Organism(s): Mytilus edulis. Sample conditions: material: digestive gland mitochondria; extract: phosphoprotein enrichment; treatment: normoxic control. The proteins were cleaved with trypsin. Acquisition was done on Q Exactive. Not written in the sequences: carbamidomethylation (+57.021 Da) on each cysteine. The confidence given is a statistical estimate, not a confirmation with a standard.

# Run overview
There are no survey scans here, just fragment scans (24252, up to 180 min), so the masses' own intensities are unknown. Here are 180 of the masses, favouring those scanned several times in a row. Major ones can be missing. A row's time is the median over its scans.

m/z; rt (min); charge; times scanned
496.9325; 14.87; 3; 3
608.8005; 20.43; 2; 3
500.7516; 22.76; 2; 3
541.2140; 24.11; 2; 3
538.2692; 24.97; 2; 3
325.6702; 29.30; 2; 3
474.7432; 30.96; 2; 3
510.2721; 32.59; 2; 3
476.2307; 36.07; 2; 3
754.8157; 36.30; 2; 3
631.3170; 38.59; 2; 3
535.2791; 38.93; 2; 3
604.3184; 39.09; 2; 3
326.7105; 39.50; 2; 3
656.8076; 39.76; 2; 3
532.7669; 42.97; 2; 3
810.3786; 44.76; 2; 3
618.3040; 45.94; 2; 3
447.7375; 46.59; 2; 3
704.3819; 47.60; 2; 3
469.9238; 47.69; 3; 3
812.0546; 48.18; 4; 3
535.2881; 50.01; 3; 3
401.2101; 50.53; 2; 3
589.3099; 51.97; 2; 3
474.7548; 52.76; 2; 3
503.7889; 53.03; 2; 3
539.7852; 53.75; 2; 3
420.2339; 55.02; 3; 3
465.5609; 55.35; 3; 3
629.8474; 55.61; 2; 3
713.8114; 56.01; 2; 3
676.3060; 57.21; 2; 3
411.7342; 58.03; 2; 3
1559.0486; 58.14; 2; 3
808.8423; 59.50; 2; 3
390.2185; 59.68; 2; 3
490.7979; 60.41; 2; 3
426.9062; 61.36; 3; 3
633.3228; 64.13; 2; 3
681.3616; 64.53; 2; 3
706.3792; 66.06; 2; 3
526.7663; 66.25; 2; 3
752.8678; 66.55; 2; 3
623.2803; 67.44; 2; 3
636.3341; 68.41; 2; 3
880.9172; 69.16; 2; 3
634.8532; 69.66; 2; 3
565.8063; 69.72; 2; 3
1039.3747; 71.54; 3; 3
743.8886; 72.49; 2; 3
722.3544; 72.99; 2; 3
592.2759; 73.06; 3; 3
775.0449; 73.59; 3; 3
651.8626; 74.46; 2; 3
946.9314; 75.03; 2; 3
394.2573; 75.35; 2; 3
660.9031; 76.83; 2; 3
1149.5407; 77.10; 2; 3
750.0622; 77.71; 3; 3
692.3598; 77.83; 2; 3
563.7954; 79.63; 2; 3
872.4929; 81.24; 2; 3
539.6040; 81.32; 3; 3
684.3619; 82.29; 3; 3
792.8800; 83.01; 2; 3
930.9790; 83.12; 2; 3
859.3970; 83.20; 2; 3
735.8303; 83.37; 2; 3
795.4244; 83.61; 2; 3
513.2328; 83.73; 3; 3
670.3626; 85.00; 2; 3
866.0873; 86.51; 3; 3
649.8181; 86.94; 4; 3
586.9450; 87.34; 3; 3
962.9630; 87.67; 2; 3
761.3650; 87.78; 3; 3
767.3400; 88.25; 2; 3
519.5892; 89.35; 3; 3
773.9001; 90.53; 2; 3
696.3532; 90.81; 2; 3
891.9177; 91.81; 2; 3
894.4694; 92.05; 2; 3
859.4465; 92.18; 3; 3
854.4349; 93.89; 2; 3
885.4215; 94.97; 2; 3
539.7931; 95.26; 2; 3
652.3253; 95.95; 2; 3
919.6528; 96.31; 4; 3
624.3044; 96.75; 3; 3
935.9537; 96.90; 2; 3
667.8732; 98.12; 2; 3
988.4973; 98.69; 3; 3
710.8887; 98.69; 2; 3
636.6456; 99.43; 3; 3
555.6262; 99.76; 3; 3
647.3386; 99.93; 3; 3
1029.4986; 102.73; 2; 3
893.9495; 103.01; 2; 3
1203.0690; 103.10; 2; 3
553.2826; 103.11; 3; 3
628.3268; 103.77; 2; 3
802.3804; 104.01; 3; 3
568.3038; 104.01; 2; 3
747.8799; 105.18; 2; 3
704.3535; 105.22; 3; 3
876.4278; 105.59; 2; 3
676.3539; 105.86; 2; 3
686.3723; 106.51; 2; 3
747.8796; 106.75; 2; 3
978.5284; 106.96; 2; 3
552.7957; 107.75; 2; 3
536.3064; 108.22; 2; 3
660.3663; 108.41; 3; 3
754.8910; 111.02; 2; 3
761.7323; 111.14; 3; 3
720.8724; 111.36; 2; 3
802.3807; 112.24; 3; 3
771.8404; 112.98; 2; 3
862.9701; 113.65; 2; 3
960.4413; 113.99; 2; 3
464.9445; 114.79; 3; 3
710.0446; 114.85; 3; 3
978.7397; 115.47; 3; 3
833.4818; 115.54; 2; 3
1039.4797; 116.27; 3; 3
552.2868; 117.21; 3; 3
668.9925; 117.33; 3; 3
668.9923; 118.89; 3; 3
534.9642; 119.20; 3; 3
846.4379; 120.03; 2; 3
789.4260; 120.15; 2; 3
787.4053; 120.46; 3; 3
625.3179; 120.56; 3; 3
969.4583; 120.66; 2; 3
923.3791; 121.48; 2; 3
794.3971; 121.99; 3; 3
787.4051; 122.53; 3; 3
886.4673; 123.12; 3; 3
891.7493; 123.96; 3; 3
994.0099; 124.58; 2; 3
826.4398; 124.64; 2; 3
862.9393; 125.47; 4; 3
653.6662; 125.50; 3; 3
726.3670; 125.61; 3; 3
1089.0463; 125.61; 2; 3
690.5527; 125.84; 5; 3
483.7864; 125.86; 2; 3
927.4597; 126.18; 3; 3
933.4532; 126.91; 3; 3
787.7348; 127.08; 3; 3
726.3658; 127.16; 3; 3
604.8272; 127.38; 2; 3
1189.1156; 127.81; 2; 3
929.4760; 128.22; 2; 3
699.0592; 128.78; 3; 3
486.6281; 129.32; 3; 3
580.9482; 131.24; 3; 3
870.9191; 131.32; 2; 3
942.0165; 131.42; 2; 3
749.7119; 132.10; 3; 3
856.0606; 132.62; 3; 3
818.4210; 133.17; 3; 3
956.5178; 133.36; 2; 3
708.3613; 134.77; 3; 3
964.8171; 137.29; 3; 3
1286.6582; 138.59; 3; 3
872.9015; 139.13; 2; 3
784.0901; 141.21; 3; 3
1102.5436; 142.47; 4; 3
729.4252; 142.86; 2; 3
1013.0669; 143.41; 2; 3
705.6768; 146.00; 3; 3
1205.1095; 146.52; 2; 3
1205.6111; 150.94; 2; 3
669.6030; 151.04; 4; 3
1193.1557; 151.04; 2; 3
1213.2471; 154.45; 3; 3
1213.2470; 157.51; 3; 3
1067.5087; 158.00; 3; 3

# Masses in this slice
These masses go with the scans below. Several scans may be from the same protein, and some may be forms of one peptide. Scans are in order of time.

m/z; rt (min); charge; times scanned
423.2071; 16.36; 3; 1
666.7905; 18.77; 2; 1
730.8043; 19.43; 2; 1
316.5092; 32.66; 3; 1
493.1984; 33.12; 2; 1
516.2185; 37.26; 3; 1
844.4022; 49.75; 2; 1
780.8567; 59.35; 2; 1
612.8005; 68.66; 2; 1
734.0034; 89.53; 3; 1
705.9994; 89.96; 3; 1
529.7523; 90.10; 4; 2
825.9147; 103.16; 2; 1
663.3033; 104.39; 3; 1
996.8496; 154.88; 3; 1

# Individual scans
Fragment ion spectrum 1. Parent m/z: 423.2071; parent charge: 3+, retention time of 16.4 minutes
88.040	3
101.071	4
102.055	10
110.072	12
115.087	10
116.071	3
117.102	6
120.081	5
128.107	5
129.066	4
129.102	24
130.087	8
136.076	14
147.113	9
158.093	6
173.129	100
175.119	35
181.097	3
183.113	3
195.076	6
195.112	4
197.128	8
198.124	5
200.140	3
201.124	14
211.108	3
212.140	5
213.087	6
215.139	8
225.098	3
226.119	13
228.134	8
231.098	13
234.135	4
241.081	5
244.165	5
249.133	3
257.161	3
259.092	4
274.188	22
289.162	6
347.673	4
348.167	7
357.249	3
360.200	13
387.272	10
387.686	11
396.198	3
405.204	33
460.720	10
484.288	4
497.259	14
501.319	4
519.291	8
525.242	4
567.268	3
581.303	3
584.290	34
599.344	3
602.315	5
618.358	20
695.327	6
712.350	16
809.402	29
What it could be:
* SLEEPQSHANR | 0.99
Source protein: HSP90A (MEDL_57432, A0A8S3UNI6)
Marked peaks:
173.129: a2
175.119: y1
584.290: y5
405.204: y7^2
809.402: y7
712.350: y6
497.259: y4
201.124: b2
226.119: internal PQ
231.098: internal EE-CO
360.200: y3
110.072: H immonium
460.720: y8-H2O^2
102.055: E immonium
348.167: y6-NH3^2
695.327: y6-NH3
158.093: y1-NH3
289.162: y2
241.081: internal EE-H2O
198.124: internal PQ-CO
259.092: internal EE
101.071: Q immonium
525.242: y9-H2O^2
347.673: y6-H2O^2
183.113: b2-H2O
249.133: y4^2
396.198: y7-H2O^2
225.098: internal SH
567.268: y5-NH3

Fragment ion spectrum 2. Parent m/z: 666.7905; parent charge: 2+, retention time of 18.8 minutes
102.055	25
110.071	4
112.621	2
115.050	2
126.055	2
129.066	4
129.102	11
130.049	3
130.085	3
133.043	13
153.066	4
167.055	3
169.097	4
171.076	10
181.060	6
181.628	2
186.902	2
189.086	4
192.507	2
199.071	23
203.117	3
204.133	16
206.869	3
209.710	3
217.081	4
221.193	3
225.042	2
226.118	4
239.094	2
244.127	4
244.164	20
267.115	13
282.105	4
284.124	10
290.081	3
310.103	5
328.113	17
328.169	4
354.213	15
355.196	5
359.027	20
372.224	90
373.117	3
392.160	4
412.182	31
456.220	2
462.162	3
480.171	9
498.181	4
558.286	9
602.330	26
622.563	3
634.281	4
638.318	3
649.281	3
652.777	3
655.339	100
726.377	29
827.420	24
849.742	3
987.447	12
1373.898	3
What it could be:
* ESECTAPGEQPK | 0.99
Source protein: Bicarbonate transporter-like transmembrane domain-containing protein (MEDL_56138, A0A8S3UN20)
Marked peaks:
655.339: y6
372.224: y3
412.182: internal PGEQ
726.377: y7
102.055: a1
827.420: y8
199.071: b2-H2O
244.164: y2
328.113: b3-H2O
354.213: y3-H2O
133.043: C(cam) immonium
987.447: y9
129.102: y1-H2O
284.124: internal PGE
558.286: y5
355.196: y3-NH3
169.097: internal AP
328.169: y6^2
217.081: b2
226.118: internal QP
189.086: a2
290.081: internal EC
638.318: y6-NH3
130.085: y1-NH3
462.162: internal ECTA

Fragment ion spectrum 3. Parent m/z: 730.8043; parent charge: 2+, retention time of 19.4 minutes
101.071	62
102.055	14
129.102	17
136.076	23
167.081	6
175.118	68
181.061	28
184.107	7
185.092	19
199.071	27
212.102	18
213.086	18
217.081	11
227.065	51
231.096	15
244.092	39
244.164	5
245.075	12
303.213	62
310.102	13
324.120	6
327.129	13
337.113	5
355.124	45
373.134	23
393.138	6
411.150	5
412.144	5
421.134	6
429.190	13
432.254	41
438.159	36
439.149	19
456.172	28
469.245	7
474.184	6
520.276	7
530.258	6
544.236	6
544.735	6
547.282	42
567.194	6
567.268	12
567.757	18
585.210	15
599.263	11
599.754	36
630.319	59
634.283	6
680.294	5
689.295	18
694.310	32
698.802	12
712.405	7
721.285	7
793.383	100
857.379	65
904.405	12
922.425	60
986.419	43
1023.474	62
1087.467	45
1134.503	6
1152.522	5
What it could be:
* EDQTEYM(+15.99)DEKR picked at isotope +1 | 0.99
Source protein: HSP90A (MEDL_57432, A0A8S3UNI6)
Marked peaks:
793.383: y6-CH4SO
175.118: y1
857.379: y6
101.071: Q immonium
303.213: y2
1023.474: y8-CH4SO
922.425: y7-CH4SO
630.319: y5-CH4SO
227.065: b2-H2O
355.124: b3-H2O
1087.467: y8
986.419: y7
547.282: y4
432.254: y3
244.092: internal DQ
599.754: y9-NH3^2
694.310: y5
456.172: b4-H2O
136.076: Y immonium
373.134: b3
213.086: internal TE-H2O
585.210: b5-H2O
231.096: internal TE
102.055: a1
429.190: y6^2
245.075: b2
599.263: y9-H2O^2
217.081: a2
544.735: y8^2 13C
530.258: y4-NH3
474.184: b4
544.236: y8^2

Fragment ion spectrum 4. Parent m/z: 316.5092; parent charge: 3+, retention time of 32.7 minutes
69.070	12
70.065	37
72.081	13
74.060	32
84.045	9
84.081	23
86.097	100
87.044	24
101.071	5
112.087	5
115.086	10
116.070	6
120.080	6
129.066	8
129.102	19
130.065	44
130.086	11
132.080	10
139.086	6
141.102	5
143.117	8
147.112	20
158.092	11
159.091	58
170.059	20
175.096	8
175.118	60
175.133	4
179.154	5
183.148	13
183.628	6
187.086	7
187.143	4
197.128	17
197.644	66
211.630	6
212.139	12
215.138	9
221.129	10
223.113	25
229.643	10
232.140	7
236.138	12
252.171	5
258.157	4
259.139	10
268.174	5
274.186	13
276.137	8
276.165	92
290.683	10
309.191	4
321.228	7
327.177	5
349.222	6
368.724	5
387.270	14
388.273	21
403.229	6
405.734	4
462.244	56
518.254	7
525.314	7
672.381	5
What it could be:
* M(+15.99)KPIWTR | 0.98
Source protein: HSP90A (MEDL_57432, A0A8S3UNI6)
Marked peaks:
86.097: L/I immonium
276.165: y2
175.118: y1
159.091: W immonium
462.244: y3
70.065: P immonium
74.060: T immonium
223.113: y3-NH3^2
84.081: K-NH3 immonium
212.139: b2-CH4SO
158.092: y1-NH3
259.139: y2-NH3
276.137: b2
525.314: internal KPIW
112.087: R-NH3 immonium
672.381: y5
258.157: y2-H2O
309.191: b3-CH4SO

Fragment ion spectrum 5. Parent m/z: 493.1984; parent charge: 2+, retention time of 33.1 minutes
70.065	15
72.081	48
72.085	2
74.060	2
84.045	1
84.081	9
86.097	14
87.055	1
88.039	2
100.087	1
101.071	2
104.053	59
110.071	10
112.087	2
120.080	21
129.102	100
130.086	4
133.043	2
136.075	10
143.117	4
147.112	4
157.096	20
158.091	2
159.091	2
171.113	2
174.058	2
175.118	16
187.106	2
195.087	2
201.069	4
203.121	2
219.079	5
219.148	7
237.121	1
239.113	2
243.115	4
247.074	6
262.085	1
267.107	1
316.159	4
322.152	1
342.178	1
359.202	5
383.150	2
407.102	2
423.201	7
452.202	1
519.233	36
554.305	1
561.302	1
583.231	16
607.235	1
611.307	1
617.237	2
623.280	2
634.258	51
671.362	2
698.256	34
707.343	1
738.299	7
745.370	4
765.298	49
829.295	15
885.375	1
What it could be:
* GVMDCTM(+15.99)R | 0.99
Source protein: ADP/ATP translocase (MEDL_43957, A0A8S3TBB4)
Marked peaks:
129.102: a2
104.053: M immonium
634.258: y5-CH4SO
765.298: y6-CH4SO
72.081: V immonium
519.233: y4-CH4SO
698.256: y5
157.096: b2
583.231: y4
175.118: y1
829.295: y6
423.201: y3
247.074: internal MD
359.202: y3-CH4SO
219.079: internal MD-CO
133.043: C(cam) immonium
158.091: y1-NH3
112.087: R-NH3 immonium
74.060: T immonium
407.102: internal MDC
88.039: D immonium
322.152: y2
262.085: internal CT

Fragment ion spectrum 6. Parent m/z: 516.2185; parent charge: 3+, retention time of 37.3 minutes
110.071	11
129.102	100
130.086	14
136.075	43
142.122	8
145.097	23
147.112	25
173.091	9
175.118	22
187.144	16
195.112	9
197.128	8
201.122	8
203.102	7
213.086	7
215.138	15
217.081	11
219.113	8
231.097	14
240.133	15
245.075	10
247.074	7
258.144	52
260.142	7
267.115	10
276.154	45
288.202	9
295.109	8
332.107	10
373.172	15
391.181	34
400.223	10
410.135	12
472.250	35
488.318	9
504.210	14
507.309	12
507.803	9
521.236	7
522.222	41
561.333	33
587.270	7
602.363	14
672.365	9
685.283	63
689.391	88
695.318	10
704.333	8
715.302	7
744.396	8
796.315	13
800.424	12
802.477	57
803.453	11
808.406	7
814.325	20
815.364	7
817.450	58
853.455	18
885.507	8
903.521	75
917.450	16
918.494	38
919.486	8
What it could be:
* MKEDQTEYMDEK | 0.99
Source protein: HSP90A (MEDL_57432, A0A8S3UNI6)
Marked peaks:
129.102: y1-H2O
685.283: y5
258.144: y2-H2O
276.154: y2
136.075: Y immonium
522.222: y4
391.181: y3
147.112: y1
814.325: y6
373.172: y3-H2O
130.086: y1-NH3
504.210: b4
796.315: y6-H2O
410.135: internal YMD
715.302: b6-H2O
260.142: b2

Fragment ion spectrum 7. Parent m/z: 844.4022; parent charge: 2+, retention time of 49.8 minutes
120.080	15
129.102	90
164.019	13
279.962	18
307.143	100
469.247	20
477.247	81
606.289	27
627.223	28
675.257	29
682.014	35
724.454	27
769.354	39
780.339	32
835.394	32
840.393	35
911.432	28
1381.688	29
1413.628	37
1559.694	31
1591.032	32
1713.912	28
What it could be:
* KFEEDKAAYEGLCK | 0.99
Source protein: HSP90A (MEDL_57432, A0A8S3UNI6)
Marked peaks:
307.143: y2
129.102: y1-H2O
477.247: y4
769.354: y6
840.393: y7
835.394: p-H2O^2
1559.694: y13
911.432: y8
606.289: y5
120.080: F immonium

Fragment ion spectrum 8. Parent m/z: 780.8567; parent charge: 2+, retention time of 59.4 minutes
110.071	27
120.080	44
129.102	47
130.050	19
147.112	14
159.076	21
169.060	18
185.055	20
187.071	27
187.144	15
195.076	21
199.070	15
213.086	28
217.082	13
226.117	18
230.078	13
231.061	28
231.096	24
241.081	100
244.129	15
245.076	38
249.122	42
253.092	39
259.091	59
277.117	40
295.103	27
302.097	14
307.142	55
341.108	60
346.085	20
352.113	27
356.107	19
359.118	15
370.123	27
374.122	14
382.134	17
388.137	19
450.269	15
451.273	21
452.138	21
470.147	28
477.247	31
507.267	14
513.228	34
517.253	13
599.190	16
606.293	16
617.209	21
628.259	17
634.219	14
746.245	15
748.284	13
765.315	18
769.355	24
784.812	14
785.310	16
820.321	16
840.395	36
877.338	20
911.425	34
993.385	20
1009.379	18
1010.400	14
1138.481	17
What it could be:
* FEEDKAAYEGLCK picked at isotope +1 | 0.99
Source protein: HSP90A (MEDL_57432, A0A8S3UNI6)
Marked peaks:
307.142: y2
129.102: y1-H2O
120.080: F immonium
249.122: a2
277.117: b2
840.395: y7
911.425: y8
477.247: y4
769.355: y6
606.293: y5
147.112: y1

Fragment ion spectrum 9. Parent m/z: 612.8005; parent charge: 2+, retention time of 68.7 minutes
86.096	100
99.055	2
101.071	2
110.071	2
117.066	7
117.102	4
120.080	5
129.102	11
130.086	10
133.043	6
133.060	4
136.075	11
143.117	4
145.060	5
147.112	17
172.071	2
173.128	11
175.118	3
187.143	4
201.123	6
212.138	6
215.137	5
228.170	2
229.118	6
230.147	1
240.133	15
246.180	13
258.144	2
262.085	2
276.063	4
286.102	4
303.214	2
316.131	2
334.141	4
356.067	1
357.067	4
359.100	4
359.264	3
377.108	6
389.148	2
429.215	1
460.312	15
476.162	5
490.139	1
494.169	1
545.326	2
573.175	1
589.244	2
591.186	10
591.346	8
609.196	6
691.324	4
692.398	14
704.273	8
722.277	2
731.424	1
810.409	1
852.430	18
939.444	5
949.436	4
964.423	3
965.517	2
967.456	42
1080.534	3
What it could be:
* GSIDCTMTIVK | 0.99
Source protein: ADP/ATP translocase (MEDL_43957, A0A8S3TBB4)
Marked peaks:
86.096: L/I immonium
967.456: y8
852.430: y7
147.112: y1
240.133: b3-H2O
460.312: y4
692.398: y6
246.180: y2
173.128: internal SI-CO
129.102: y1-H2O
130.086: y1-NH3
591.346: y5
117.066: a2
377.108: internal DCT
201.123: internal SI
229.118: internal ID
133.043: C(cam) immonium
145.060: b2
215.137: internal TI
334.141: internal TMT
949.436: y8-H2O
187.143: internal TI-CO
276.063: internal DC
359.100: internal DCT-H2O
359.264: y3
1080.534: y9
258.144: b3
316.131: internal TMT-H2O
389.148: internal IDC
262.085: internal CT
228.170: y2-H2O
230.147: a3
494.169: internal CTMT

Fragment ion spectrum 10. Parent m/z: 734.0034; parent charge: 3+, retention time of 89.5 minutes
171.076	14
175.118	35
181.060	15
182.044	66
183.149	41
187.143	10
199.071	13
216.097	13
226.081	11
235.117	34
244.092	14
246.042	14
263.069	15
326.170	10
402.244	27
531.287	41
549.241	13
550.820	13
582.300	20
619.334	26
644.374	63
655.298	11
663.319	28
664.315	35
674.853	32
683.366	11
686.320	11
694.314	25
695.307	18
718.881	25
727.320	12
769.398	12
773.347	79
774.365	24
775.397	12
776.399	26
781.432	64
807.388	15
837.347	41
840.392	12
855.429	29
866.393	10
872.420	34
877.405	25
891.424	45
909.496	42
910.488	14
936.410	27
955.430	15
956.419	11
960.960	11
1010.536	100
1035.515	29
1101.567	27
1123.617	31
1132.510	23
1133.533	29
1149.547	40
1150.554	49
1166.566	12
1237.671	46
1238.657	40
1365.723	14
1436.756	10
What it could be:
* DM(+15.99)NNGDTAQNLTQHIENLR | 0.99
Source protein: CCDC6 (MEDL_52665, A0A8S3UD39)
Marked peaks:
1010.536: y8
781.432: y6
644.374: y5
1237.671: y10
909.496: y7
531.287: y4
175.118: y1
674.853: y11-NH3^2
1123.617: y9
855.429: y15^2
402.244: y3
619.334: y10^2
718.881: y12^2
263.069: b2
1365.723: y11
199.071: b2-CH4SO
769.398: y13^2
683.366: y11^2
960.960: y17-NH3^2
1436.756: y12

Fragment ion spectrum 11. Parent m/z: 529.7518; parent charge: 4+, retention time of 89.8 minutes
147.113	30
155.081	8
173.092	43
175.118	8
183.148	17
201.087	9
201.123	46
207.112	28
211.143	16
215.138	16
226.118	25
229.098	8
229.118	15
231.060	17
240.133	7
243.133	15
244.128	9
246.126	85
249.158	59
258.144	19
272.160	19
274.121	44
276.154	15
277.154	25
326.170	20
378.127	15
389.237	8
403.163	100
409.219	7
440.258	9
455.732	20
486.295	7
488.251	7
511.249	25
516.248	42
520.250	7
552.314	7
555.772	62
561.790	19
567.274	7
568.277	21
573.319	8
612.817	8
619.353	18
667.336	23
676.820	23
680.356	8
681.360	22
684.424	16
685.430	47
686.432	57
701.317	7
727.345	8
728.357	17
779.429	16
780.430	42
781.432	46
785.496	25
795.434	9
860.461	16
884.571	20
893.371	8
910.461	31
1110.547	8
What it could be:
* CIELFDDIAEDKDNYKK | 0.99
Source protein: HSP90A (MEDL_57432, A0A8S3UNI6)
Marked peaks:
403.163: b3
246.126: a2
555.772: y9^2
274.121: b2
516.248: b4
910.461: y7
147.113: y1
511.249: y8-H2O^2
667.336: y5
455.732: y7^2
378.127: internal FDD
795.434: y6
1110.547: y9
727.345: y12^2
893.371: b7
488.251: a4
552.314: y4
520.250: y8^2

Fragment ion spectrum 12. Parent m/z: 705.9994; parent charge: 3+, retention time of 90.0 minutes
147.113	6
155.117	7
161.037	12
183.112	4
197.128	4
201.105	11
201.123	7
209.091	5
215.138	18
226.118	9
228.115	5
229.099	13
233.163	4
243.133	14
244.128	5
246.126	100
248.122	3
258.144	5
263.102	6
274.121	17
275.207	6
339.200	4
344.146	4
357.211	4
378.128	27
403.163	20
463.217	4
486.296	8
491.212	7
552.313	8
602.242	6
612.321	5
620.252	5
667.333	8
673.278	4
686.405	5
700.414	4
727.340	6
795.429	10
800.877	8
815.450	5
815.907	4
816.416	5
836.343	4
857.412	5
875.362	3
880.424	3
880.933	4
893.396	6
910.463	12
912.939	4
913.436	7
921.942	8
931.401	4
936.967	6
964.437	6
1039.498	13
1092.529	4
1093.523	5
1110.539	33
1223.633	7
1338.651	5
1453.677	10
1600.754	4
Same neutral mass as scan 11, at another charge and at about the same time. Shared peaks include scan 11's b3, y1, y4, y5, y6, y7, y9 and y12^2.
What it could be:
* CIELFDDIAEDKDNYKK | 0.99
Source protein: HSP90A (MEDL_57432, A0A8S3UNI6)
Marked peaks:
246.126: a2
1110.539: y9
378.128: internal FDD
403.163: b3
215.138: internal IE-CO
274.121: b2
243.133: internal IE
1039.498: y8
910.463: y7
1453.677: y12
795.429: y6
800.877: y13^2
552.313: y4
667.333: y5
921.942: y15^2
1223.633: y10
491.212: internal LFDD
913.436: y15-NH3^2
147.113: y1
263.102: internal FD
727.340: y12^2
275.207: y2
612.321: y10^2
244.128: internal DK
1338.651: y11
1093.523: y9-NH3
857.412: y14^2
1092.529: y9-H2O
912.939: y15-H2O^2
1600.754: y13
344.146: internal DDI
875.362: b7-H2O

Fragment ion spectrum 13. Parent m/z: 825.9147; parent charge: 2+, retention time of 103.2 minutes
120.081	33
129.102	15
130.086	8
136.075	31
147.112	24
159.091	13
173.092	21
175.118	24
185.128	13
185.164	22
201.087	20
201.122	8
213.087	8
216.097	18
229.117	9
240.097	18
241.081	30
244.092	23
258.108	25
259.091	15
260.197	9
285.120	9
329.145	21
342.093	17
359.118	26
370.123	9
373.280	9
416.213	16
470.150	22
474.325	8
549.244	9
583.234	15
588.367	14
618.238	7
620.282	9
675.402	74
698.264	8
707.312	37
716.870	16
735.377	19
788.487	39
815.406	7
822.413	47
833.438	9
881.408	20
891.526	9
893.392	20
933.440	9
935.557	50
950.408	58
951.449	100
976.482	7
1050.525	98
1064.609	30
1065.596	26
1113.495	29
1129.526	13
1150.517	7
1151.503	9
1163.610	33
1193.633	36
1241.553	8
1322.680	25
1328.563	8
What it could be:
* AEQEEEFISNTLLK | 0.99
Source protein: CCDC6 (MEDL_52665, A0A8S3UD39)
Marked peaks:
675.402: y6
935.557: y8
788.487: y7
1193.633: y10
120.081: F immonium
1322.680: y11
147.112: y1
173.092: a2
329.145: b3
201.087: b2
416.213: internal ISNT
716.870: y12-H2O^2
129.102: y1-H2O
588.367: y5
373.280: y3
260.197: y2
130.086: y1-NH3
698.264: b6-H2O
474.325: y4

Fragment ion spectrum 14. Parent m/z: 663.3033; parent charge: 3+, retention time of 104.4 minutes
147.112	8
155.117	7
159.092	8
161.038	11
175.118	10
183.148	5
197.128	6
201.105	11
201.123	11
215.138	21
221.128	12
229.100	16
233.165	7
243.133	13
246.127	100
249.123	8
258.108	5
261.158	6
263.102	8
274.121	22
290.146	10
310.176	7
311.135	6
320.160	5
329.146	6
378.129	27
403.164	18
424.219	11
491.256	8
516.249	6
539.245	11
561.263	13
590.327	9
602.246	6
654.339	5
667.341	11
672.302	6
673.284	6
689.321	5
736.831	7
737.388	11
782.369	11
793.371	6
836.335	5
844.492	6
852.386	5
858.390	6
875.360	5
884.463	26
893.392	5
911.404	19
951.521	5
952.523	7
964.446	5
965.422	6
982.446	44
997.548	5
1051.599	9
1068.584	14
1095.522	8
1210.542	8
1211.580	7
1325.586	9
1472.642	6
Against scan 12, this peptide measures about 128.09 Da lighter. The peaks in common include scan 12's b2, b3 and y1. Moved by the same mass: that scan's y4 to 424.219 (y3 here), y5 to 539.245 (y4 here), y6 to 667.341 (y5 here), y7 to 782.369 (y6 here), y8 to 911.404 (y7 here).
What it could be:
* CIELFDDIAEDKDNYK | 0.99
Source protein: HSP90A (MEDL_57432, A0A8S3UNI6)
Marked peaks:
246.127: a2
982.446: y8
378.129: internal FDD
274.121: b2
215.138: internal IE-CO
911.404: y7
403.164: b3
243.133: internal IE
782.369: y6
539.245: y4
424.219: y3
667.341: y5
1325.586: y11
263.102: internal FD
1210.542: y10
147.112: y1
1095.522: y9
233.165: internal LF-CO
736.831: y12^2
310.176: y2
1472.642: y12
261.158: internal LF
965.422: y8-NH3
516.249: b4
793.371: y13^2
964.446: y8-H2O
875.360: b7-H2O
893.392: y7-H2O

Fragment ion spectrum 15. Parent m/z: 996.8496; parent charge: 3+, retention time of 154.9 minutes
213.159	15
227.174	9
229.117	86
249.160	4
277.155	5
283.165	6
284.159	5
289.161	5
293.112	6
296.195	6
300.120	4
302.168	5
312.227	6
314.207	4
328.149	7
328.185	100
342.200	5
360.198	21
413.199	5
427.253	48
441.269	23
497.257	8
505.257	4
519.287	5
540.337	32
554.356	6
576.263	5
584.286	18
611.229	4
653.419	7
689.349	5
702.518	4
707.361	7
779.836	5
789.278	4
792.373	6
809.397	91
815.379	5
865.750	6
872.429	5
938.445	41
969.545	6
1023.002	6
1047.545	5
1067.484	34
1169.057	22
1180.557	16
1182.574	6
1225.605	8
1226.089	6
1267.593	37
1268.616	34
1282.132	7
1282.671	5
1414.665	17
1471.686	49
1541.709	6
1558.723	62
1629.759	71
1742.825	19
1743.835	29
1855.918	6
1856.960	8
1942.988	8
Relative to scan 1, the neutral mass is about 1720.93 Da heavier. The peaks in common include scan 1's y2, y3, y4, y5 and y7.
What it could be:
* DLVVLLYETSLLASGFSLEEPQSHANR | 0.99
Source protein: HSP90A (MEDL_57432, A0A8S3UNI6)
Marked peaks:
328.185: b3
809.397: y7
229.117: b2
1629.759: y15
1558.723: y14
1471.686: y13
427.253: b4
938.445: y8
1267.593: y11
1067.484: y9
540.337: b5
1743.835: y16 13C
360.198: y3
1742.825: y16
584.286: y5
1414.665: y12
1180.557: y10
213.159: internal LV
227.174: internal LL
497.257: y4
653.419: b6
296.195: internal SLL-H2O
1855.918: y17
792.373: y7-NH3
1541.709: y14-NH3
312.227: internal LVV
293.112: internal YE
302.168: internal TSL
277.155: internal LY
284.159: internal TSL-H2O
289.161: y2
815.379: y15^2
314.207: internal SLL
249.160: internal LY-CO

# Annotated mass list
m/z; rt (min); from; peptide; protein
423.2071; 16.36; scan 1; SLEEPQSHANR; HSP90A (A0A8S3UNI6)
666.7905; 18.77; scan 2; ESECTAPGEQPK; Bicarbonate transporter-like transmembrane domain-containing protein (A0A8S3UN20)
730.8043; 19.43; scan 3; EDQTEYM(+15.99)DEKR picked at isotope +1; HSP90A (A0A8S3UNI6)
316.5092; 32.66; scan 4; M(+15.99)KPIWTR; HSP90A (A0A8S3UNI6)
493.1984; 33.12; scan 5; GVMDCTM(+15.99)R; ADP/ATP translocase (A0A8S3TBB4)
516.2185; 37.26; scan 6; MKEDQTEYMDEK; HSP90A (A0A8S3UNI6)
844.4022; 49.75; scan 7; KFEEDKAAYEGLCK; HSP90A (A0A8S3UNI6)
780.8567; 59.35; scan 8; FEEDKAAYEGLCK picked at isotope +1; HSP90A (A0A8S3UNI6)
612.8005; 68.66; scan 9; GSIDCTMTIVK; ADP/ATP translocase (A0A8S3TBB4)
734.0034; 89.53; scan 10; DM(+15.99)NNGDTAQNLTQHIENLR; CCDC6 (A0A8S3UD39)
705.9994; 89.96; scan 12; CIELFDDIAEDKDNYKK; HSP90A (A0A8S3UNI6)
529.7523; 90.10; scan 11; CIELFDDIAEDKDNYKK; HSP90A (A0A8S3UNI6)
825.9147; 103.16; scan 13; AEQEEEFISNTLLK; CCDC6 (A0A8S3UD39)
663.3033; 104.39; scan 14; CIELFDDIAEDKDNYK; HSP90A (A0A8S3UNI6)
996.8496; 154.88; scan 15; DLVVLLYETSLLASGFSLEEPQSHANR; HSP90A (A0A8S3UNI6)

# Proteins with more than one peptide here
- Scans 1, 3, 4, 6, 7, 8, 11, 12, 14 and 15: 9 peptides of HSP90A (MEDL_57432, A0A8S3UNI6). These scans cover residues 444-456, 542-548, 669-685, 809-822 and 910-936 of its 979 residues.
- Scans 5 and 9: 2 peptides of ADP/ATP translocase (MEDL_43957, A0A8S3TBB4). These scans cover residues 77-84 and 273-283 of its 327 residues.
- Scans 10 and 13: 2 peptides of CCDC6 (MEDL_52665, A0A8S3UD39). These scans cover residues 78-91 and 220-238 of its 412 residues.